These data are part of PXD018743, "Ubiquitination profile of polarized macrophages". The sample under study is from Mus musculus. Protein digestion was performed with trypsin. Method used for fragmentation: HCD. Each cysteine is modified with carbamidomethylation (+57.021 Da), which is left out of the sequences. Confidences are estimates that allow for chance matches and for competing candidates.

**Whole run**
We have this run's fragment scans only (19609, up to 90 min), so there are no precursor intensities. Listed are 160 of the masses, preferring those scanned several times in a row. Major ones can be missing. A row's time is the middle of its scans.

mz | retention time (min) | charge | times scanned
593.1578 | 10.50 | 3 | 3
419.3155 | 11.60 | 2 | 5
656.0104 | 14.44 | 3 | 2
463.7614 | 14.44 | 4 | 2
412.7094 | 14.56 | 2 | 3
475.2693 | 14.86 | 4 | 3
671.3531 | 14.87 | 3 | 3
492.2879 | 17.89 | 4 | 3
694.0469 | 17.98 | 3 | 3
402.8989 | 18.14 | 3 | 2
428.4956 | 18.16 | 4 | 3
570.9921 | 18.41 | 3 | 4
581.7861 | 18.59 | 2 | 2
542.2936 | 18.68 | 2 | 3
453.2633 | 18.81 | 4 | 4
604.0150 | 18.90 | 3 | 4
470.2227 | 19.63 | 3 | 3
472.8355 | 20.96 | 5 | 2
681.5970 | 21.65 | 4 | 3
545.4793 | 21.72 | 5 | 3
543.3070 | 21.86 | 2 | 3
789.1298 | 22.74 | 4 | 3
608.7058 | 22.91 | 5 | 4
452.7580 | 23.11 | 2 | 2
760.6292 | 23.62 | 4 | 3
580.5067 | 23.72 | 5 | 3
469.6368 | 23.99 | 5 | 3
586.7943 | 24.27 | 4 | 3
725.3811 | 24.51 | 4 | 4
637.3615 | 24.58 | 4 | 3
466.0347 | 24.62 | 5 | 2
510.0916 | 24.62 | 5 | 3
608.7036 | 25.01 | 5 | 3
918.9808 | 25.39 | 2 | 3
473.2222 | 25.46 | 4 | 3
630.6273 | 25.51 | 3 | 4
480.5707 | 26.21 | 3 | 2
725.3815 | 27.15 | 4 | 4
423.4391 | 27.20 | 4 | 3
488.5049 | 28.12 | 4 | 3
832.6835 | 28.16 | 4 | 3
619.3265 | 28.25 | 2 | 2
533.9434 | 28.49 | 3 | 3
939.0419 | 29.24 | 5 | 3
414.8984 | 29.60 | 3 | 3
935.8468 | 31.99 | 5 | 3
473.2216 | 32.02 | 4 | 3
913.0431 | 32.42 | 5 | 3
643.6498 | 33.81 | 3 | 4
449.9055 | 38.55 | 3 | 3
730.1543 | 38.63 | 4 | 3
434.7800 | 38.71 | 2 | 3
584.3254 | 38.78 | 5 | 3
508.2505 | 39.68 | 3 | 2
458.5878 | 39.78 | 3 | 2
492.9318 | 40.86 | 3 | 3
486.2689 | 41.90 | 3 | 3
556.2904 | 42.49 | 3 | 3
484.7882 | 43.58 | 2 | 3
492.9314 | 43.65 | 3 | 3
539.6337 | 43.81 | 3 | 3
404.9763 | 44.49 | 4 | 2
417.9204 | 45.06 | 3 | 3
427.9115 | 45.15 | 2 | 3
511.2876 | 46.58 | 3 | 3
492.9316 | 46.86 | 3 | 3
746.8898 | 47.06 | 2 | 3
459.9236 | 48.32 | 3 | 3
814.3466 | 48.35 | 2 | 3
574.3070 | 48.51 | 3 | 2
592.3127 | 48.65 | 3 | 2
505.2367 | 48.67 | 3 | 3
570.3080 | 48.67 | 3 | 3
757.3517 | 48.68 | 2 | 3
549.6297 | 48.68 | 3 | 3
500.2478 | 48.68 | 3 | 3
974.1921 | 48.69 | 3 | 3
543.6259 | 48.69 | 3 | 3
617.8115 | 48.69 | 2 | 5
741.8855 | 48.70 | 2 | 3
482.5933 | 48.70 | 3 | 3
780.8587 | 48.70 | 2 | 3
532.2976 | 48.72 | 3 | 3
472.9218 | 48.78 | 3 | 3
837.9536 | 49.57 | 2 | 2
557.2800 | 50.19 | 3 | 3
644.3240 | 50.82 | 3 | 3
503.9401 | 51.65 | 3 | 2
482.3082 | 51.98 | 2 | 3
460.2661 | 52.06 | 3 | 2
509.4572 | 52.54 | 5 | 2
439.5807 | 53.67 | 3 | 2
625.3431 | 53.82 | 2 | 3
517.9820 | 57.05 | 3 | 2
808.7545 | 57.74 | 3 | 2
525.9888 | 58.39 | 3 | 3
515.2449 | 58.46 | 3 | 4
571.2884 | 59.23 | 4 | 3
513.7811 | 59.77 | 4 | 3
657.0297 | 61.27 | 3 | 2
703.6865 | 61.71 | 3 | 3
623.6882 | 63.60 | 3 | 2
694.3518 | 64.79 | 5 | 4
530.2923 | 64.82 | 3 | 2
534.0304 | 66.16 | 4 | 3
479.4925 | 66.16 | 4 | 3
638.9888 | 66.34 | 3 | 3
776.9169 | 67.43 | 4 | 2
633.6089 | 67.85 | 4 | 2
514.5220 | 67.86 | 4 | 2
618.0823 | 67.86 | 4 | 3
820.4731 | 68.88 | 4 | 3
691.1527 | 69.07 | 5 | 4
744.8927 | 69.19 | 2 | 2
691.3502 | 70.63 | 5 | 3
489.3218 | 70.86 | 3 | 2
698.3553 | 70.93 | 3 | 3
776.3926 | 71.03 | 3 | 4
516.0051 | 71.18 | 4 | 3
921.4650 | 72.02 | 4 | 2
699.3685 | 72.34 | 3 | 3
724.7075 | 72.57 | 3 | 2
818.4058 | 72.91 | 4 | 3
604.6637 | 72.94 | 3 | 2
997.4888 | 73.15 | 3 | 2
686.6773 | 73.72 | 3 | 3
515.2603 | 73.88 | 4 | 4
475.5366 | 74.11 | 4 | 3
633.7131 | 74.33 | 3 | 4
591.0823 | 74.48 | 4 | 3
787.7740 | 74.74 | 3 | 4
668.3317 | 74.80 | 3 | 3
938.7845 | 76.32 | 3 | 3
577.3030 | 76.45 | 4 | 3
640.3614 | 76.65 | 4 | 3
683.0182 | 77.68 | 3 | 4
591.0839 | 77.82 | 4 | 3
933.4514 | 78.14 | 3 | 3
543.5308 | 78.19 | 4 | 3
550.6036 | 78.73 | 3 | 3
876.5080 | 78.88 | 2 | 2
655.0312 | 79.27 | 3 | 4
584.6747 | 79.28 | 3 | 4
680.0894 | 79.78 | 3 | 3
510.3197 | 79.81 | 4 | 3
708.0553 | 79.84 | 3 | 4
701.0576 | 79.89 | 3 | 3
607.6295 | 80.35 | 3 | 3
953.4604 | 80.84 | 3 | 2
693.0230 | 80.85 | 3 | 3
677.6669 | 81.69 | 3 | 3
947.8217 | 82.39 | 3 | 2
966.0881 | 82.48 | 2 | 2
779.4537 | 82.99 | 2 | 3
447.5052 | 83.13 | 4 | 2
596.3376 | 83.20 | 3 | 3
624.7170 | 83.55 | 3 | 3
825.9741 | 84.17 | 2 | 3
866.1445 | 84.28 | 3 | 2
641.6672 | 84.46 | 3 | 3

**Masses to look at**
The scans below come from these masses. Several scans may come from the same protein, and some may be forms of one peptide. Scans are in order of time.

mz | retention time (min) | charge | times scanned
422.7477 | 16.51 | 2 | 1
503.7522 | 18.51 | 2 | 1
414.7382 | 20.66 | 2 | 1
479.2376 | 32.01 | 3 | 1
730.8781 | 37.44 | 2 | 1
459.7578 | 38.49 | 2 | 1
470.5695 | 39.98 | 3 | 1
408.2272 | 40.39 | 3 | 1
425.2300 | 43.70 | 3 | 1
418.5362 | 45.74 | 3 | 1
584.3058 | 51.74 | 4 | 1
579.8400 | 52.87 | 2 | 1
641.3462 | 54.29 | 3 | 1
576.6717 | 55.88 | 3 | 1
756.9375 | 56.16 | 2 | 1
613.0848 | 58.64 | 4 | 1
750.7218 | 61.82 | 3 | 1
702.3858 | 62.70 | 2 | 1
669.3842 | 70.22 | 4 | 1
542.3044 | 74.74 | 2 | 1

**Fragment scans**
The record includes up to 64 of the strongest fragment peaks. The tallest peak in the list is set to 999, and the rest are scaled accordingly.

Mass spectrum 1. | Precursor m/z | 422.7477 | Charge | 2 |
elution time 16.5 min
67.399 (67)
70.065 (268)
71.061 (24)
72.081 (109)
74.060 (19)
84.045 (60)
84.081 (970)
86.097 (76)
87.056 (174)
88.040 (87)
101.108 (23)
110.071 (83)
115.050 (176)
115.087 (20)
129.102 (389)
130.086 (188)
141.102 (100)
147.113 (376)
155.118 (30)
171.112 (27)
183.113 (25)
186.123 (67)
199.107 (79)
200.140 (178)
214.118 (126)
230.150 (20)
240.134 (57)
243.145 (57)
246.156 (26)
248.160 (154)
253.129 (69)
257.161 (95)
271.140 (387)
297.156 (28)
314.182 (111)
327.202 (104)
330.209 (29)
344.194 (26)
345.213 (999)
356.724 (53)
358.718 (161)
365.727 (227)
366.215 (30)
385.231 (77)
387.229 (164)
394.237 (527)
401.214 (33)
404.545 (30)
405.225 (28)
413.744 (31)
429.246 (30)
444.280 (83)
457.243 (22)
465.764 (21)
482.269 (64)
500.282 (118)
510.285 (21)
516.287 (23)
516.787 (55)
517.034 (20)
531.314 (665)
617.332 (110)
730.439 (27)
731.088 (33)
Fragment matches: 345.213 = y3, 84.081 = K-NH3 immonium, 531.314 = y5, 129.102 = y1-H2O, 147.113 = y1, 70.065 = P immonium, 130.086 = y1-NH3, 387.229 = y6 2+, 248.160 = y2, 500.282 = b4, 314.182 = b2, 72.081 = V immonium, 327.202 = y3-H2O, 444.280 = y4, 199.107 = int(PT), 482.269 = b4-H2O, 401.214 = b3, 413.744 = precursor-H2O 2+, 429.246 = int(K(gg)SV), 297.156 = b2-NH3, 171.112 = int(PT-CO), 101.108 = K immonium, 230.150 = y2-H2O, 74.060 = T immonium
Rank 1: AK(gg)SVPTK (probable)
Source protein: Cyclin-dependent kinase 18 (Cdk18, Q04899) (or a close relative)

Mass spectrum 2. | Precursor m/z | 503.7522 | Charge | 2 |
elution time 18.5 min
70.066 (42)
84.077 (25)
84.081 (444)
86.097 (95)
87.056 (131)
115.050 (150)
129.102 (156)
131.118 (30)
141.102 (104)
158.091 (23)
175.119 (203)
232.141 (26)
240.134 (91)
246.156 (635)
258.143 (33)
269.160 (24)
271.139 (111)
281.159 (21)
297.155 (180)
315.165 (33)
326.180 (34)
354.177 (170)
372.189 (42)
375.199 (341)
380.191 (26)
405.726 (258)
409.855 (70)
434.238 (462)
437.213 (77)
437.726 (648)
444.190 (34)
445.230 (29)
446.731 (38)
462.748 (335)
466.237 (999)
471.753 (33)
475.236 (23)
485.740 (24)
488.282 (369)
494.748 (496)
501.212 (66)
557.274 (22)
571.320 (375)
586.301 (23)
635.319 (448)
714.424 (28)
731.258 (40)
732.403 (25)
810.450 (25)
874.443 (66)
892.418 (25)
Fragment matches: 246.156 = y2, 494.748 = precursor-H2O 2+, 635.319 = y5, 571.320 = y5-CH4SO, 488.282 = y4, 375.199 = y3, 175.119 = y1, 354.177 = b2-H2O, 86.097 = L/I immonium, 501.212 = b3-H2O, 372.189 = b2, 471.753 = precursor-CH4SO 2+, 158.091 = y1-NH3
Rank 1: EK(gg)M(ox)LEAR (confident)
Source protein: Large neutral amino acids transporter small subunit 1 (Slc7a5, Q9Z127)

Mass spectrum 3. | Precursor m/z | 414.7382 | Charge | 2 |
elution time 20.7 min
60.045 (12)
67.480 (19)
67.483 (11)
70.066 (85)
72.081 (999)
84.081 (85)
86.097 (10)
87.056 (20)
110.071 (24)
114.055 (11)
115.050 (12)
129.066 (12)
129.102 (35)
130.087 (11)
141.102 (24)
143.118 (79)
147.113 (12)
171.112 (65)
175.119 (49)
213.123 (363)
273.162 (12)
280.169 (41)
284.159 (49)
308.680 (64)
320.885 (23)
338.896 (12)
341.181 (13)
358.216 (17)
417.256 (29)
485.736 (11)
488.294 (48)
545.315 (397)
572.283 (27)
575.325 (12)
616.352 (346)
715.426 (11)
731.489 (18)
Fragment matches: 72.081 = V immonium, 545.315 = y4, 213.123 = b2, 616.352 = y5, 143.118 = int(VA-CO), 171.112 = int(VA), 308.680 = y5 2+, 175.119 = y1, 284.159 = b3, 488.294 = y3, 417.256 = y2, 358.216 = y6 2+, 341.181 = b4, 129.066 = int(AG), 273.162 = y4 2+, 715.426 = y6, 114.055 = b1
Rank 1: (ac)-AVAGAK(gg)R (confident)
Source protein: Large neutral amino acids transporter small subunit 1 (Slc7a5, Q9Z127)

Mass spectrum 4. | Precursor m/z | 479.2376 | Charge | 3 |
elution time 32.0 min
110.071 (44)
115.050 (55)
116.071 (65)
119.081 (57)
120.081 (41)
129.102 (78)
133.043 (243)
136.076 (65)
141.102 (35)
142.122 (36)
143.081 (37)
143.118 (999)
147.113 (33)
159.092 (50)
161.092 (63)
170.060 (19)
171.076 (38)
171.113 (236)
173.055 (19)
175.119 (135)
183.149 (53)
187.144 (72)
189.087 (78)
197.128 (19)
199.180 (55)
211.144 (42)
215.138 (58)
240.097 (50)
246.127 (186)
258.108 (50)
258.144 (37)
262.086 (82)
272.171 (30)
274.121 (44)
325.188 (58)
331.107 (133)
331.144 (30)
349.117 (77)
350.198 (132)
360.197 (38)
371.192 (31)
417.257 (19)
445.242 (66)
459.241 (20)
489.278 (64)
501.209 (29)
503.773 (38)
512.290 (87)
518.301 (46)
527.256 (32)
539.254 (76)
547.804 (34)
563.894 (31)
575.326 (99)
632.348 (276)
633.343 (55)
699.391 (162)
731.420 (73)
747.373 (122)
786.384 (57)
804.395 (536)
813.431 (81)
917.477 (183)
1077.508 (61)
Fragment matches: 143.118 = a2, 804.395 = y7, 632.348 = y5, 133.043 = C(cam) immonium, 171.113 = b2, 246.127 = int(CL-CO), 917.477 = y8, 175.119 = y1, 331.107 = int(STC-H2O), 747.373 = y6, 575.326 = y4, 262.086 = int(TC), 189.087 = int(ST), 349.117 = int(STC), 539.254 = y9 2+, 161.092 = int(ST-CO), 1077.508 = y9, 786.384 = y7-H2O, 115.050 = int(GG), 518.301 = y3, 274.121 = int(CL), 171.076 = int(ST-H2O), 258.144 = b3, 331.144 = int(CLG), 501.209 = b5-H2O, 459.241 = y8 2+, 417.257 = y2, 173.055 = int(GD)
Rank 1: GLSTCLGDGGTK(gg)R (confident)
Source protein: Uncharacterized protein C15orf39 homolog (Q3TEI4)

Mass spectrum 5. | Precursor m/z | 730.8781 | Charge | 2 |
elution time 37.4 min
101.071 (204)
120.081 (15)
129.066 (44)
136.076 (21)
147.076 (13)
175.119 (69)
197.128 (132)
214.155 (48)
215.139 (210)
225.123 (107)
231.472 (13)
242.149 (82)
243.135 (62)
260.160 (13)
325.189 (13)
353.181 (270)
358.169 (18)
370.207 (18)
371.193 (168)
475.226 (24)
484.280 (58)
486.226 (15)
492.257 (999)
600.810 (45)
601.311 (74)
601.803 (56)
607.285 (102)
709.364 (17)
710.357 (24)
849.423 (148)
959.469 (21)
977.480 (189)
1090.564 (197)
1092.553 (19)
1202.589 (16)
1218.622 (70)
Fragment matches: 492.257 = y4, 353.181 = b3-H2O, 215.139 = a2, 101.071 = Q immonium, 1090.564 = y8, 977.480 = y7, 371.193 = b3, 849.423 = y6, 225.123 = b2-H2O, 607.285 = y5, 242.149 = int(IQ), 1218.622 = y9, 175.119 = y1, 243.135 = b2, 484.280 = b4, 214.155 = int(IQ-CO), 600.810 = y9-H2O 2+, 475.226 = y4-NH3, 959.469 = y7-H2O, 136.076 = Y immonium, 370.207 = int(QLQ), 358.169 = int(K(gg)D)
Rank 1: EIQLQK(gg)DPGYR (confident)
Source protein: Cyclin-dependent kinase 18 (Cdk18, Q04899)

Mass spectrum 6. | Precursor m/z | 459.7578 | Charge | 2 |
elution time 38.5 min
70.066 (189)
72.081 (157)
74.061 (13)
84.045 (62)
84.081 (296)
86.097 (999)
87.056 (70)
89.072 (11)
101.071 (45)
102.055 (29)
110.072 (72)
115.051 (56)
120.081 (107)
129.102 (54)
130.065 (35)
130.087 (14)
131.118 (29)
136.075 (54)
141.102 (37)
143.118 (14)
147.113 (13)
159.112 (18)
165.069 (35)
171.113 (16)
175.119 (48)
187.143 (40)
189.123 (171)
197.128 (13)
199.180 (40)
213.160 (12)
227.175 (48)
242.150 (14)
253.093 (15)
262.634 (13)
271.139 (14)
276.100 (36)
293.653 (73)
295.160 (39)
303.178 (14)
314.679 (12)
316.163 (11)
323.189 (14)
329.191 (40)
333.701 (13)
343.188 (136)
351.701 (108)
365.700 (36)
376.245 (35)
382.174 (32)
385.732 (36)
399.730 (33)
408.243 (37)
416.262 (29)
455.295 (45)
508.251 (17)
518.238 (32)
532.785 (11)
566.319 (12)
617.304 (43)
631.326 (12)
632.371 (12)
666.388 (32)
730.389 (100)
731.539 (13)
Fragment matches: 86.097 = L/I immonium, 189.123 = y2, 72.081 = V immonium, 730.389 = b5, 84.045 = Q-NH3 immonium, 227.175 = int(LL), 455.295 = int(K(gg)VL), 101.071 = Q immonium, 617.304 = b4, 199.180 = int(LL-CO), 276.100 = b2, 365.700 = b5 2+, 666.388 = b5-CH4SO, 518.238 = b3, 171.113 = y2-H2O, 213.160 = int(VL)
Rank 1: M(ox)QK(gg)VLLG (probable)
Source protein: Leucine-rich repeat-containing protein 58 (Lrrc58, Q3UGP9)

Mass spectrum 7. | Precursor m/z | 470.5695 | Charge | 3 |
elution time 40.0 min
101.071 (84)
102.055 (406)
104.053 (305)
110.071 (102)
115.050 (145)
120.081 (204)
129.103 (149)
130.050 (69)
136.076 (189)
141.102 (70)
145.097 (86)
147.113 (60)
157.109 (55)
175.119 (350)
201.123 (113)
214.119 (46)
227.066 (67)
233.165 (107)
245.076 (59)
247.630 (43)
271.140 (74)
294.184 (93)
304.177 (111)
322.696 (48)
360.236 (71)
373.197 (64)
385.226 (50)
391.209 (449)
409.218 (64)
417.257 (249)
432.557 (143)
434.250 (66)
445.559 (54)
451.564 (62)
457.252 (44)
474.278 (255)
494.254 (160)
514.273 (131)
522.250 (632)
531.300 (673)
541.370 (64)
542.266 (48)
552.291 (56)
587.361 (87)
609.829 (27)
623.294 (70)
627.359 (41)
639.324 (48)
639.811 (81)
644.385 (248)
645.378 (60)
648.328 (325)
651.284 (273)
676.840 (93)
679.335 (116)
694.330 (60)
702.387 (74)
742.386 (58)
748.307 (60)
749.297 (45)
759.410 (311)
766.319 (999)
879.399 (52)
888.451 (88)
Fragment matches: 766.319 = b6, 531.300 = y3, 522.250 = b4, 391.209 = b3, 102.055 = E immonium, 175.119 = y1, 759.410 = y5, 104.053 = M immonium, 417.257 = y2, 644.385 = y4, 120.081 = F immonium, 494.254 = a4, 514.273 = y3-NH3, 304.177 = b2, 888.451 = y6, 227.066 = int(ED-H2O), 373.197 = b3-H2O, 748.307 = b6-H2O, 245.076 = int(ED), 742.386 = y5-NH3, 157.109 = y1-H2O, 879.399 = b7, 322.696 = y4 2+, 749.297 = b6-NH3, 627.359 = y4-NH3
Rank 1: RFSMEDLNK(gg)R (confident)
Source protein: Cyclin-dependent kinase 18 (Cdk18, Q04899)

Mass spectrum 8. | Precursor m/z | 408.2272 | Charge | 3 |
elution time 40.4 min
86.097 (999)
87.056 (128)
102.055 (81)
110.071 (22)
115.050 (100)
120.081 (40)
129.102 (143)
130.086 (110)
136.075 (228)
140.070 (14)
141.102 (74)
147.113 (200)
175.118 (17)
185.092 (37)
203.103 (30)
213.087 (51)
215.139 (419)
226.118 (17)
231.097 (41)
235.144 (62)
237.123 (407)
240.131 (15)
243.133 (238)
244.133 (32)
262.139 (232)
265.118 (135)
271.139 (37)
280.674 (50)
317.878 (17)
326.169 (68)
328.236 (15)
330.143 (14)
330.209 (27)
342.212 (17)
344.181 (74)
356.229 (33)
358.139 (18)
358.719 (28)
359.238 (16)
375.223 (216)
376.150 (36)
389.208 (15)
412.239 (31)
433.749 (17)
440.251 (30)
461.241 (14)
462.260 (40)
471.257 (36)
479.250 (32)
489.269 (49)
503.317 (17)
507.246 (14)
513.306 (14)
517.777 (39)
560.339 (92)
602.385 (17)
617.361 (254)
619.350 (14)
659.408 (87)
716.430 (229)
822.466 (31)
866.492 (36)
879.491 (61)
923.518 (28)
Fragment matches: 86.097 = L/I immonium, 215.139 = a2, 237.123 = int(TY-CO), 617.361 = y4, 243.133 = b2, 262.139 = y2, 716.430 = y5, 136.075 = Y immonium, 375.223 = y3, 147.113 = y1, 129.102 = y1-H2O, 265.118 = int(TY), 130.086 = y1-NH3, 102.055 = E immonium, 344.181 = b3, 326.169 = b3-H2O, 879.491 = y6, 213.087 = int(ET-H2O), 231.097 = int(ET), 471.257 = int(K(gg)LD), 356.229 = int(K(gg)L), 479.250 = a4, 440.251 = y6 2+, 203.103 = int(ET-CO), 358.719 = y5 2+, 342.212 = int(VK(gg)), 328.236 = int(K(gg)L-CO), 507.246 = b4
Rank 1: LETYVK(gg)LDK (confident)
Source protein: Cyclin-dependent kinase 18 (Cdk18, Q04899)

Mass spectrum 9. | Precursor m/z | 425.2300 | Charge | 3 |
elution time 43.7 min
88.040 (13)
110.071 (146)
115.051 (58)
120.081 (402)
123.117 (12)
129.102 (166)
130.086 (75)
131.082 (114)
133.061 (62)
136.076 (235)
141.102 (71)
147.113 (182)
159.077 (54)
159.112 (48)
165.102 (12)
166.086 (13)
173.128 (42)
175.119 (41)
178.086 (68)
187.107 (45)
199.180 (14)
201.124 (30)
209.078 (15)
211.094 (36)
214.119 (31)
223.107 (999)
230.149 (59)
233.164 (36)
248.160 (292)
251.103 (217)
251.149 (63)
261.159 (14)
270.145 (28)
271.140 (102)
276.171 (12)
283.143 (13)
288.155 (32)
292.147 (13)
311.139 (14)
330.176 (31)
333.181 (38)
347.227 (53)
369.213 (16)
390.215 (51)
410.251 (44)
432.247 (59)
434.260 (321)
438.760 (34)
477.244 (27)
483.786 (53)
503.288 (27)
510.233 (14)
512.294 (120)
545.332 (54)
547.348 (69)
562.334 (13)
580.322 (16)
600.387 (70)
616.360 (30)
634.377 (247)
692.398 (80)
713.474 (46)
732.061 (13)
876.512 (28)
Fragment matches: 223.107 = a2, 120.081 = F immonium, 434.260 = y4, 248.160 = y2, 634.377 = y6, 136.076 = Y immonium, 251.103 = b2, 147.113 = y1, 129.102 = y1-H2O, 512.294 = y8 2+, 130.086 = y1-NH3, 547.348 = y5, 230.149 = y2-H2O, 347.227 = y3, 390.215 = int(FK(gg)), 159.112 = int(SV-CO), 187.107 = int(SV), 173.128 = int(SI-CO), 438.760 = y7 2+, 288.155 = int(SIS), 330.176 = int(K(gg)S), 201.124 = int(SI), 616.360 = y6-H2O, 876.512 = y7, 270.145 = int(SIS-H2O), 503.288 = y8-H2O 2+, 477.244 = int(FK(gg)S), 311.139 = int(YF), 283.143 = int(YF-CO)
Rank 1: SYFK(gg)SISVTK (confident)
Source protein: HCLS1-associated protein X-1 (Hax1, O35387)

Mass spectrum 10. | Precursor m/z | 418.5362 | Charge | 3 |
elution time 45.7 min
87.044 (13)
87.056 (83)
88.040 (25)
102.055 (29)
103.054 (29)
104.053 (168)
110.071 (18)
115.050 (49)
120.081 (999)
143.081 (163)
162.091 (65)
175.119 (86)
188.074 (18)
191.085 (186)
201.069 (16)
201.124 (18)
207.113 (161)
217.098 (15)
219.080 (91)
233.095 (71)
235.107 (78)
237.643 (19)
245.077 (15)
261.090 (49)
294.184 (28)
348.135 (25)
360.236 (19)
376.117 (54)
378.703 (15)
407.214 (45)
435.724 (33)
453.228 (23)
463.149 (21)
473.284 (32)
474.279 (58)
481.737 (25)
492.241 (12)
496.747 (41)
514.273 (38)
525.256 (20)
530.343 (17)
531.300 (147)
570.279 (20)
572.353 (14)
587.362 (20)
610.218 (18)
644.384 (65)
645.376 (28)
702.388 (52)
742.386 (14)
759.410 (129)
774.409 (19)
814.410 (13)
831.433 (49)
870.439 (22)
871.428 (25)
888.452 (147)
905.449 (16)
Compared with scan 7, this peptide measures about 156.10 Da lighter. Recurring here: scan 7's y1, y3, y4, y5 and y6. Shifted by that mass: scan 7's b3 to 235.107 (b2 here), b6 to 610.218 (b5 here).
Fragment matches: 120.081 = F immonium, 191.085 = int(SM-CO), 104.053 = M immonium, 207.113 = a2, 531.300 = y3, 888.452 = y6, 759.410 = y5, 219.080 = int(SM), 175.119 = y1, 87.056 = N immonium, 235.107 = b2, 233.095 = int(ME-CO), 644.384 = y4, 376.117 = int(MED), 261.090 = int(ME), 514.273 = y3-NH3, 435.724 = y6-H2O 2+, 102.055 = E immonium, 88.040 = D immonium, 871.428 = y6-NH3, 348.135 = b3-H2O, 870.439 = y6-H2O, 463.149 = int(SMED), 610.218 = b5, 201.069 = int(SM-H2O), 245.077 = int(ED), 217.098 = b2-H2O, 742.386 = y5-NH3
Rank 1: FSMEDLNK(gg)R (confident)
Source protein: Cyclin-dependent kinase 18 (Cdk18, Q04899)

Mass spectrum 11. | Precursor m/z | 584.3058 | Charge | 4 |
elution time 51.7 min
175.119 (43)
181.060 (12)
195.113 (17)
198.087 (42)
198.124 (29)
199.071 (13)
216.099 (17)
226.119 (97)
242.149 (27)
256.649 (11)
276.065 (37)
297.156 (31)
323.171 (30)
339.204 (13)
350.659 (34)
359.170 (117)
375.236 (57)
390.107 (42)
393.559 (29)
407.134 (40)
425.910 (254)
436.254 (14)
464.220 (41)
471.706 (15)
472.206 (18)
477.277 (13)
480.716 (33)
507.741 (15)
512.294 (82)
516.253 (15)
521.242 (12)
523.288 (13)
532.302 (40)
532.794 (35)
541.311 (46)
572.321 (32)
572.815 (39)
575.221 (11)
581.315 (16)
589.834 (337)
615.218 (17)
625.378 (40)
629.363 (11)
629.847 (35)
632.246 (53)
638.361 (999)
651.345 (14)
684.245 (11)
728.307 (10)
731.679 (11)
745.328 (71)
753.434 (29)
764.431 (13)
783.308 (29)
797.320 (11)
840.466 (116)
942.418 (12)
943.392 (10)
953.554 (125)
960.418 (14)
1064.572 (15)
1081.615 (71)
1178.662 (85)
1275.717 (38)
Fragment matches: 638.361 = y11 2+, 589.834 = y10 2+, 425.910 = y11 3+, 953.554 = y8, 840.466 = y7, 226.119 = int(PQ), 1178.662 = y10, 512.294 = y4, 745.328 = b5, 1081.615 = y9, 375.236 = y3, 632.246 = b4, 541.311 = y9 2+, 175.119 = y1, 390.107 = b3, 198.087 = int(QS-H2O), 532.302 = y9-H2O 2+, 625.378 = y5, 1275.717 = y11, 276.065 = b2, 629.847 = y11-NH3 2+, 532.794 = y9-NH3 2+, 480.716 = b7 2+, 323.171 = int(PPQ), 198.124 = int(PQ-CO), 393.559 = y10 3+, 753.434 = y6, 242.149 = int(IQ), 472.206 = b7-NH3 2+, 195.113 = int(PP), 615.218 = b4-NH3, 216.099 = int(QS), 581.315 = y10-NH3 2+, 471.706 = b7-H2O 2+, 436.254 = int(PPQL), 960.418 = b7, 651.345 = int(PPQLSQ), 477.277 = y8 2+, 523.288 = int(PPQLS), 339.204 = int(PQL), 942.418 = b7-H2O, 521.242 = b8-H2O 2+, 256.649 = y4 2+, 943.392 = b7-NH3, 728.307 = b5-NH3
Rank 1: CDNK(gg)IQSVPPQLSQLHSLR (confident)
Source protein: Leucine-rich repeat-containing protein 58 (Lrrc58, Q3UGP9)

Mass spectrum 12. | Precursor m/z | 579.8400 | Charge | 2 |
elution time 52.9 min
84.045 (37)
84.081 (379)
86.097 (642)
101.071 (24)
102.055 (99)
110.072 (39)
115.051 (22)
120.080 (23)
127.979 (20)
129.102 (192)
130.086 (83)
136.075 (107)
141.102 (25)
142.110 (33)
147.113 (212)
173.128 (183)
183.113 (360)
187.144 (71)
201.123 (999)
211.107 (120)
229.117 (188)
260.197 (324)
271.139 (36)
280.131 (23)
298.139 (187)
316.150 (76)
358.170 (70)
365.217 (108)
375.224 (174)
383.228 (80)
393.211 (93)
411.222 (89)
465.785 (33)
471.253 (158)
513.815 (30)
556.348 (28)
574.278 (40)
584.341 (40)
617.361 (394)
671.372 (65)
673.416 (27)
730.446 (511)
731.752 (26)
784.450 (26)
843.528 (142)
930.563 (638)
Fragment matches: 201.123 = a2, 86.097 = L/I immonium, 930.563 = y7, 730.446 = y5, 617.361 = y4, 84.081 = K-NH3 immonium, 260.197 = y2, 147.113 = y1, 129.102 = y1-H2O, 229.117 = b2, 298.139 = b3-H2O, 375.224 = y3, 471.253 = int(LK(gg)D), 843.528 = y6, 211.107 = b2-H2O, 102.055 = a1, 411.222 = b4-H2O, 130.086 = y1-NH3, 316.150 = b3, 358.170 = int(K(gg)D), 584.341 = int(LLK(gg)D), 84.045 = E-H2O immonium, 465.785 = y7 2+, 556.348 = int(SLLK(gg)), 784.450 = b6
Rank 1: EVSLLK(gg)DLK (confident)
Source protein: Cyclin-dependent kinase 18 (Cdk18, Q04899) (or a close relative)

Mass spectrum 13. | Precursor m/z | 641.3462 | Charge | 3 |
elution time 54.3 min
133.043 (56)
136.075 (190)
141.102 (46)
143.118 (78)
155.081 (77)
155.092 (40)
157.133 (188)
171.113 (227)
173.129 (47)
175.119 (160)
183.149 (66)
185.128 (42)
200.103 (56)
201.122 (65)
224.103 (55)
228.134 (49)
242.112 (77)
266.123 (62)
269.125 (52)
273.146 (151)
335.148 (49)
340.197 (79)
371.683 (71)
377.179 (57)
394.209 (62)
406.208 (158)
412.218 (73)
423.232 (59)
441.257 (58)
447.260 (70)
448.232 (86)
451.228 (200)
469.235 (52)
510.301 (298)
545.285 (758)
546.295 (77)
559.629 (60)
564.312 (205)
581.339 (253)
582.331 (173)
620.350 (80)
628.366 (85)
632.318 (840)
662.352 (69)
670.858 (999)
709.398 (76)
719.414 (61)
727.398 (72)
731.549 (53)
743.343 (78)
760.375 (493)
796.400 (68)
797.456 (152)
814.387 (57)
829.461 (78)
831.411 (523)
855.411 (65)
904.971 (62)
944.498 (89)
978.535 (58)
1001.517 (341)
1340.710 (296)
Fragment matches: 670.858 = y11 2+, 632.318 = y5, 545.285 = y4, 831.411 = y7, 760.375 = y6, 1001.517 = y9, 510.301 = int(LPK(gg)G), 1340.710 = y11, 581.339 = int(PK(gg)GLA), 171.113 = b2, 564.312 = b7-H2O, 451.228 = b6-H2O, 157.133 = int(LA-CO), 175.119 = y1, 273.146 = y4 2+, 944.498 = y8, 448.232 = y3, 340.197 = int(PK(gg)), 743.343 = y6-NH3, 143.118 = a2, 155.081 = int(GP), 242.112 = int(PGS), 709.398 = int(PK(gg)GLAQ), 727.398 = y12 2+, 371.683 = y6-H2O 2+, 201.122 = int(SL), 904.971 = y17 2+, 978.535 = b10, 814.387 = y7-NH3, 200.103 = int(AQ), 133.043 = C(cam) immonium, 224.103 = int(PGS-H2O), 469.235 = b6, 269.125 = int(GGPG), 335.148 = y2, 228.134 = b3, 173.129 = int(SL-CO), 185.128 = int(LA)
Rank 1: LGGPGSLPK(gg)GLAQSPLCR (confident)
Source protein: Leucine-rich repeat-containing protein 58 (Lrrc58, Q3UGP9)

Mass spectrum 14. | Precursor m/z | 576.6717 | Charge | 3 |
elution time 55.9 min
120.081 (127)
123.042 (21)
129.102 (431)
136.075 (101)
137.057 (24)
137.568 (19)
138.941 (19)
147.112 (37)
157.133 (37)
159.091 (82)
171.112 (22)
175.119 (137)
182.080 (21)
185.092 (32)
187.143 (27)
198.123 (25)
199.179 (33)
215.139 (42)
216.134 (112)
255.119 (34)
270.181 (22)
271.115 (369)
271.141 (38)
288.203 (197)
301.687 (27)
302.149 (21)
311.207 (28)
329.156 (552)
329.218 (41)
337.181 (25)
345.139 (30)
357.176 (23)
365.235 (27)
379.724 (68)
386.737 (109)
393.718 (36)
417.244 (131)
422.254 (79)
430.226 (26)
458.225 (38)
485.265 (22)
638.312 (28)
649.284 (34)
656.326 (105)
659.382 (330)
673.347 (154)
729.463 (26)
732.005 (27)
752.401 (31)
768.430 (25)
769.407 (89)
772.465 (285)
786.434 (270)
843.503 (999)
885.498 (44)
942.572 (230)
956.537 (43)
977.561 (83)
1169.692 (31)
Fragment matches: 843.503 = y6, 659.382 = y4, 772.465 = y5, 786.434 = b7, 942.572 = y7, 288.203 = y2, 673.347 = b6, 175.119 = y1, 417.244 = y3, 216.134 = b2, 386.737 = y5 2+, 656.326 = b6-NH3, 769.407 = b7-NH3, 422.254 = y6 2+, 885.498 = b8, 956.537 = b9, 215.139 = int(LT), 329.218 = b3, 458.225 = int(LTEN), 393.718 = b7 2+, 1169.692 = y9, 345.139 = int(TEN), 311.207 = b3-H2O, 187.143 = int(LT-CO), 768.430 = b7-H2O, 198.123 = b2-H2O, 337.181 = b6 2+, 357.176 = int(ENL), 171.112 = int(VA)
Rank 1: SKLTENLVALK(gg)EIR (confident)
Source protein: Cyclin-dependent kinase 18 (Cdk18, Q04899) (or a close relative)

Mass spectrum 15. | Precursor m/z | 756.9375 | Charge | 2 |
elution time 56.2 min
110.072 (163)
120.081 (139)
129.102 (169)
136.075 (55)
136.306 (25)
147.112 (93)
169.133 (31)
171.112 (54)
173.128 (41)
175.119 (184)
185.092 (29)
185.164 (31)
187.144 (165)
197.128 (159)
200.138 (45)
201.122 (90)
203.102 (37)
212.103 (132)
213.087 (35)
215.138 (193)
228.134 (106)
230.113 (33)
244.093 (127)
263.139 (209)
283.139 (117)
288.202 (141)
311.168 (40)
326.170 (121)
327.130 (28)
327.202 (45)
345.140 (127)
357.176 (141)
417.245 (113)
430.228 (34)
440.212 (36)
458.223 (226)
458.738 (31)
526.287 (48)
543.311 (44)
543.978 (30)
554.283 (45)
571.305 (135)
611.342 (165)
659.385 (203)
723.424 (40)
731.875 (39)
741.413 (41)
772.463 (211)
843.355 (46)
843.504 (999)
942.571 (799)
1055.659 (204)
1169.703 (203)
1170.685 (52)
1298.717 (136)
Relative to scan 14, the neutral mass is about 215.13 Da lighter. Shared peaks include that scan's y1, y2, y3, y4, y5, y6, y7 and y9. Moved by the same mass: that scan's b6 to 458.223 (b4 here), b7 to 571.305 (b5 here), b9 to 741.413 (b7 here).
Fragment matches: 843.504 = y6, 942.571 = y7, 458.223 = b4, 772.463 = y5, 1055.659 = y8, 1169.703 = y9, 659.385 = y4, 215.138 = b2, 175.119 = y1, 187.144 = a2, 197.128 = b2-H2O, 357.176 = int(ENL), 288.202 = y2, 571.305 = b5, 244.093 = int(EN), 345.140 = int(TEN), 326.170 = b3-H2O, 417.245 = y3, 228.134 = int(NL), 171.112 = int(VA), 327.202 = int(NLV), 200.138 = int(NL-CO), 554.283 = b5-NH3, 543.311 = a5, 741.413 = b7, 440.212 = b4-H2O, 430.228 = a4, 327.130 = int(TEN-H2O)
Rank 1: LTENLVALK(gg)EIR (confident)
Source protein: Cyclin-dependent kinase 18 (Cdk18, Q04899) (or a close relative)

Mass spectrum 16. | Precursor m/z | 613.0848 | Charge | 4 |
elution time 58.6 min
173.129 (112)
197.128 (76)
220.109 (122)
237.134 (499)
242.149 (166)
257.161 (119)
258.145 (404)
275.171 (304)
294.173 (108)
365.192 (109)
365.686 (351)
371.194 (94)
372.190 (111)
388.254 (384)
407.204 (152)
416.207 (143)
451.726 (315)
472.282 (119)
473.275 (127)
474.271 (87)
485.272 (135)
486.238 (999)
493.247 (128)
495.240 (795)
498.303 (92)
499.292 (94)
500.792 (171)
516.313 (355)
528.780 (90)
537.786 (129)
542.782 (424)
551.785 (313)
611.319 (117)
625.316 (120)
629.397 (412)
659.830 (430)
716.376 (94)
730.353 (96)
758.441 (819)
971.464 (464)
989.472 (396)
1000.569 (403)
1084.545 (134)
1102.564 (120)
Fragment matches: 486.238 = b9-H2O 2+, 758.441 = y6, 495.240 = b9 2+, 237.134 = b2, 971.464 = b9-H2O, 659.830 = b12-H2O 2+, 542.782 = b10-H2O 2+, 629.397 = y5, 258.145 = y2-NH3, 1000.569 = y7, 989.472 = b9, 388.254 = y3, 516.313 = y4, 365.686 = b6 2+, 451.726 = b8 2+, 551.785 = b10 2+, 275.171 = y2, 500.792 = y7 2+, 242.149 = int(QL), 407.204 = b7-H2O 2+, 416.207 = b7 2+, 485.272 = int(LK(gg)E), 1084.545 = b10-H2O, 1102.564 = b10, 625.316 = b11 2+, 257.161 = y2-H2O, 365.192 = b3, 730.353 = b6, 716.376 = b13-H2O 2+, 499.292 = y4-NH3, 371.194 = int(EIQ), 498.303 = y4-H2O
Rank 1: VHQLHDTASIFSLK(gg)EIQLQK (confident)
Source protein: Cyclin-dependent kinase 18 (Cdk18, Q04899)

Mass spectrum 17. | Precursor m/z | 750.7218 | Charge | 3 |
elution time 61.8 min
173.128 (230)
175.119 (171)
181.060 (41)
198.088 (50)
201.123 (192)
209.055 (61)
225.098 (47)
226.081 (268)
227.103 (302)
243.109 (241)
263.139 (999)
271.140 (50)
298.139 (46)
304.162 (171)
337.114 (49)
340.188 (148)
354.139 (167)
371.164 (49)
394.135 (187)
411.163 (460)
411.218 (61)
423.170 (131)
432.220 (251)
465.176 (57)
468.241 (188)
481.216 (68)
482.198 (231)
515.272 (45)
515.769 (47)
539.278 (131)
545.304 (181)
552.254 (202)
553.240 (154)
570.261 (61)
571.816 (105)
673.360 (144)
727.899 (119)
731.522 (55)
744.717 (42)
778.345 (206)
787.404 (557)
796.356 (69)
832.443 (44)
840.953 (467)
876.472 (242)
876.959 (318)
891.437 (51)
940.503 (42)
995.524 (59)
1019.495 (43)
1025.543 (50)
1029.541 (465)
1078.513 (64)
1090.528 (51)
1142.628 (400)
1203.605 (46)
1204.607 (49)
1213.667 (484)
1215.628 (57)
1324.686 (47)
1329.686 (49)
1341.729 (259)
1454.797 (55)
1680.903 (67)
Fragment matches: 787.404 = y6, 1213.667 = y9, 840.953 = y13 2+, 1029.541 = y7, 411.163 = b4-NH3, 1142.628 = y8, 227.103 = int(PE), 226.081 = b2-NH3, 1341.729 = y10, 432.220 = y3, 876.472 = y14 2+, 243.109 = b2, 482.198 = b5-NH3, 778.345 = b8-H2O, 552.254 = b6-H2O, 468.241 = int(PEIQ), 545.304 = y4, 175.119 = y1, 304.162 = y2, 354.139 = b3-NH3, 553.240 = b6-NH3, 340.188 = int(PEI), 673.360 = y5, 539.278 = int(PEIQA), 727.899 = y11 2+, 571.816 = y8 2+, 796.356 = b8, 481.216 = b5-H2O, 1680.903 = y13, 570.261 = b6, 995.524 = y17-H2O 2+, 1454.797 = y11, 891.437 = b9-H2O, 1090.528 = b11-H2O, 1204.607 = b12-NH3, 371.164 = b3, 1324.686 = y10-NH3, 225.098 = b2-H2O, 515.769 = y7 2+ M+1, 1203.605 = b12-H2O, 298.139 = int(APE), 515.272 = y7 2+, 832.443 = y13-NH3 2+, 1019.495 = b10-H2O, 940.503 = y16 2+, 744.717 = precursor-H2O 3+
Rank 1: QNQGAAPEIQALK(gg)NQLQER (confident)
Source protein: Protein Hook homolog 3 (Hook3, Q8BUK6)

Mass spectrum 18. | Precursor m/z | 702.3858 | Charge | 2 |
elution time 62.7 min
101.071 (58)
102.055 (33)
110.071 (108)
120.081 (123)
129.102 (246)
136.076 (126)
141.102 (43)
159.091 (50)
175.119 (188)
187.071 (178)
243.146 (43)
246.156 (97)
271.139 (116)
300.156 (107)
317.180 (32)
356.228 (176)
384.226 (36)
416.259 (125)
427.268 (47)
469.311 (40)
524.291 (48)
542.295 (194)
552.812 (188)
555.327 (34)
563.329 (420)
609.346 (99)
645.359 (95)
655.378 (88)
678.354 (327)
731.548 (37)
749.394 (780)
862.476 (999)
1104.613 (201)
Fragment matches: 862.476 = y8, 749.394 = y7, 563.329 = y5, 678.354 = y6, 1104.613 = y9, 542.295 = b4, 552.812 = y9 2+, 175.119 = y1, 187.071 = b2, 356.228 = int(LK(gg)), 416.259 = y4, 120.081 = F immonium, 300.156 = b3, 609.346 = y10 2+, 246.156 = y2, 655.378 = b5, 427.268 = int(K(gg)LA), 469.311 = int(LK(gg)L), 102.055 = E immonium
Rank 1: GELK(gg)LADFGLAR (confident)
Source protein: Cyclin-dependent kinase 18 (Cdk18, Q04899) (or a close relative)

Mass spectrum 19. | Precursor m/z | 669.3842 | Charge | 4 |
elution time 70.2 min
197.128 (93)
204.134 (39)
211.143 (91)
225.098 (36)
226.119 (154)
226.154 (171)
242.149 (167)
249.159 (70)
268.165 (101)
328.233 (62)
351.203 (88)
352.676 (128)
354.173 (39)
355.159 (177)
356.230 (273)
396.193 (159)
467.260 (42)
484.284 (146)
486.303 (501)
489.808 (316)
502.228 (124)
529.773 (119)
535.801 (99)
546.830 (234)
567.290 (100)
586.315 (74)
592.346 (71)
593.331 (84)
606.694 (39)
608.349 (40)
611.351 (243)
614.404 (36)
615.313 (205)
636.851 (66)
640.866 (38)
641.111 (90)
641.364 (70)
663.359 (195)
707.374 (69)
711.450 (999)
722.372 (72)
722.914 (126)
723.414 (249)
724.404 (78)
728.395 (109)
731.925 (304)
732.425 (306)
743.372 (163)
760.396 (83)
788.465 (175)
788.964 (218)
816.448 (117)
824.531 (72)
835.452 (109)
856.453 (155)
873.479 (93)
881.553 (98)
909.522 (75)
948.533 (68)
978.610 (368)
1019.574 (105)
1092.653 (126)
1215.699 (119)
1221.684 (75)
Fragment matches: 711.450 = y6, 486.303 = y4, 978.610 = y9, 489.808 = y9 2+, 732.425 = y13 2+ M+1, 731.925 = y13 2+, 356.230 = y6 2+, 723.414 = y13-NH3 2+, 611.351 = y11 2+, 546.830 = y10 2+, 788.964 = y14 2+ M+1, 615.313 = b5, 355.159 = int(PQE), 788.465 = y14 2+, 226.154 = int(PK), 242.149 = int(LQ), 743.372 = int(PQEFLQ), 856.453 = b7, 226.119 = int(PQ), 484.284 = int(LQK(gg)), 1092.653 = y10, 722.914 = y13-H2O 2+, 502.228 = int(PQEF), 728.395 = b6, 268.165 = int(PGL), 881.553 = y8, 211.143 = b2, 909.522 = y15 2+, 1221.684 = y11, 824.531 = y7, 606.694 = y15 3+, 614.404 = y5
Rank 1: LPQEFLQK(gg)LQLENPGLPKPLTR as its M+1 isotope (confident)
Source protein: Cyclin-dependent kinase 18 (Cdk18, Q04899)

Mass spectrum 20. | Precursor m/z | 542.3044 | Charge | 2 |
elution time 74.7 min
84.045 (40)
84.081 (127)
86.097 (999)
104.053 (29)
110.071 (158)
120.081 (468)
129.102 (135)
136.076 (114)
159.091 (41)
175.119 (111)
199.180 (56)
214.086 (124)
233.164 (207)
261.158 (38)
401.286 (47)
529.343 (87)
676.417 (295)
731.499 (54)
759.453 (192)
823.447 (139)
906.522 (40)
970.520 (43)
Fragment matches: 86.097 = L/I immonium, 120.081 = F immonium, 676.417 = y5, 233.164 = a2, 759.453 = y6-CH4SO, 823.447 = y6, 175.119 = y1, 529.343 = y4, 401.286 = y3, 970.520 = y7, 906.522 = y7-CH4SO, 84.045 = Q-NH3 immonium, 261.158 = b2, 104.053 = M immonium
Rank 1: IFM(ox)FQLLR (probable) / LFM(ox)FQLLR (unlikely)
Source protein: Cyclin-dependent kinase 18 (Cdk18, Q04899) (or a close relative)

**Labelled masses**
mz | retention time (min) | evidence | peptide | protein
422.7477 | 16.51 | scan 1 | AK(gg)SVPTK | Cdk18 (or a close relative)
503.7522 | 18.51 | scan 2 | EK(gg)M(ox)LEAR | Slc7a5
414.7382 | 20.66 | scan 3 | (ac)-AVAGAK(gg)R | Slc7a5
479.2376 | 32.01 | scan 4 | GLSTCLGDGGTK(gg)R | Uncharacterized protein C15orf39 homolog (Q3TEI4)
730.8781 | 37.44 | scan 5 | EIQLQK(gg)DPGYR | Cdk18
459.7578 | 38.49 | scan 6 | M(ox)QK(gg)VLLG | Lrrc58
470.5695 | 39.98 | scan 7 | RFSMEDLNK(gg)R | Cdk18
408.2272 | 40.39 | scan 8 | LETYVK(gg)LDK | Cdk18
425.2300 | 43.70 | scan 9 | SYFK(gg)SISVTK | Hax1
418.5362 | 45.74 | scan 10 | FSMEDLNK(gg)R | Cdk18
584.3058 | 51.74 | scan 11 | CDNK(gg)IQSVPPQLSQLHSLR | Lrrc58
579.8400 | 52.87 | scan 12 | EVSLLK(gg)DLK | Cdk18 (or a close relative)
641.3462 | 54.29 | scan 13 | LGGPGSLPK(gg)GLAQSPLCR | Lrrc58
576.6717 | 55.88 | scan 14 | SKLTENLVALK(gg)EIR | Cdk18 (or a close relative)
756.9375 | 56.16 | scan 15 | LTENLVALK(gg)EIR | Cdk18 (or a close relative)
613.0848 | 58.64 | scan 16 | VHQLHDTASIFSLK(gg)EIQLQK | Cdk18
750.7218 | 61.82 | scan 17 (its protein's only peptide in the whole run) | QNQGAAPEIQALK(gg)NQLQER | Hook3 (rests on one peptide)
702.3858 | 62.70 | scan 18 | GELK(gg)LADFGLAR | Cdk18 (or a close relative)
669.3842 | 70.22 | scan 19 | LPQEFLQK(gg)LQLENPGLPKPLTR as its M+1 isotope | Cdk18
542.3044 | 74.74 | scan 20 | IFM(ox)FQLLR | Cdk18 (or a close relative)

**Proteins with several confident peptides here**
- Scans 1, 5, 7, 8, 10, 12, 14, 15, 16, 18, 19 and 20: 12 peptides of Cyclin-dependent kinase 18 (Cdk18, Q04899). These scans cover residues 64-73, 82-103, 118-126, 140-153, 167-175, 221-228, 254-272 and 409-433 of its 451 residues. 6 of the peptides could also come from a close relative.
- Scans 2 and 3: 2 peptides of Large neutral amino acids transporter small subunit 1 (Slc7a5, Q9Z127). These scans cover residues 2-8 and 27-33 of its 512 residues.
- Scans 6, 11 and 13: 3 peptides of Leucine-rich repeat-containing protein 58 (Lrrc58, Q3UGP9). These scans cover residues 98-115, 192-210 and 360-366 of its 366 residues.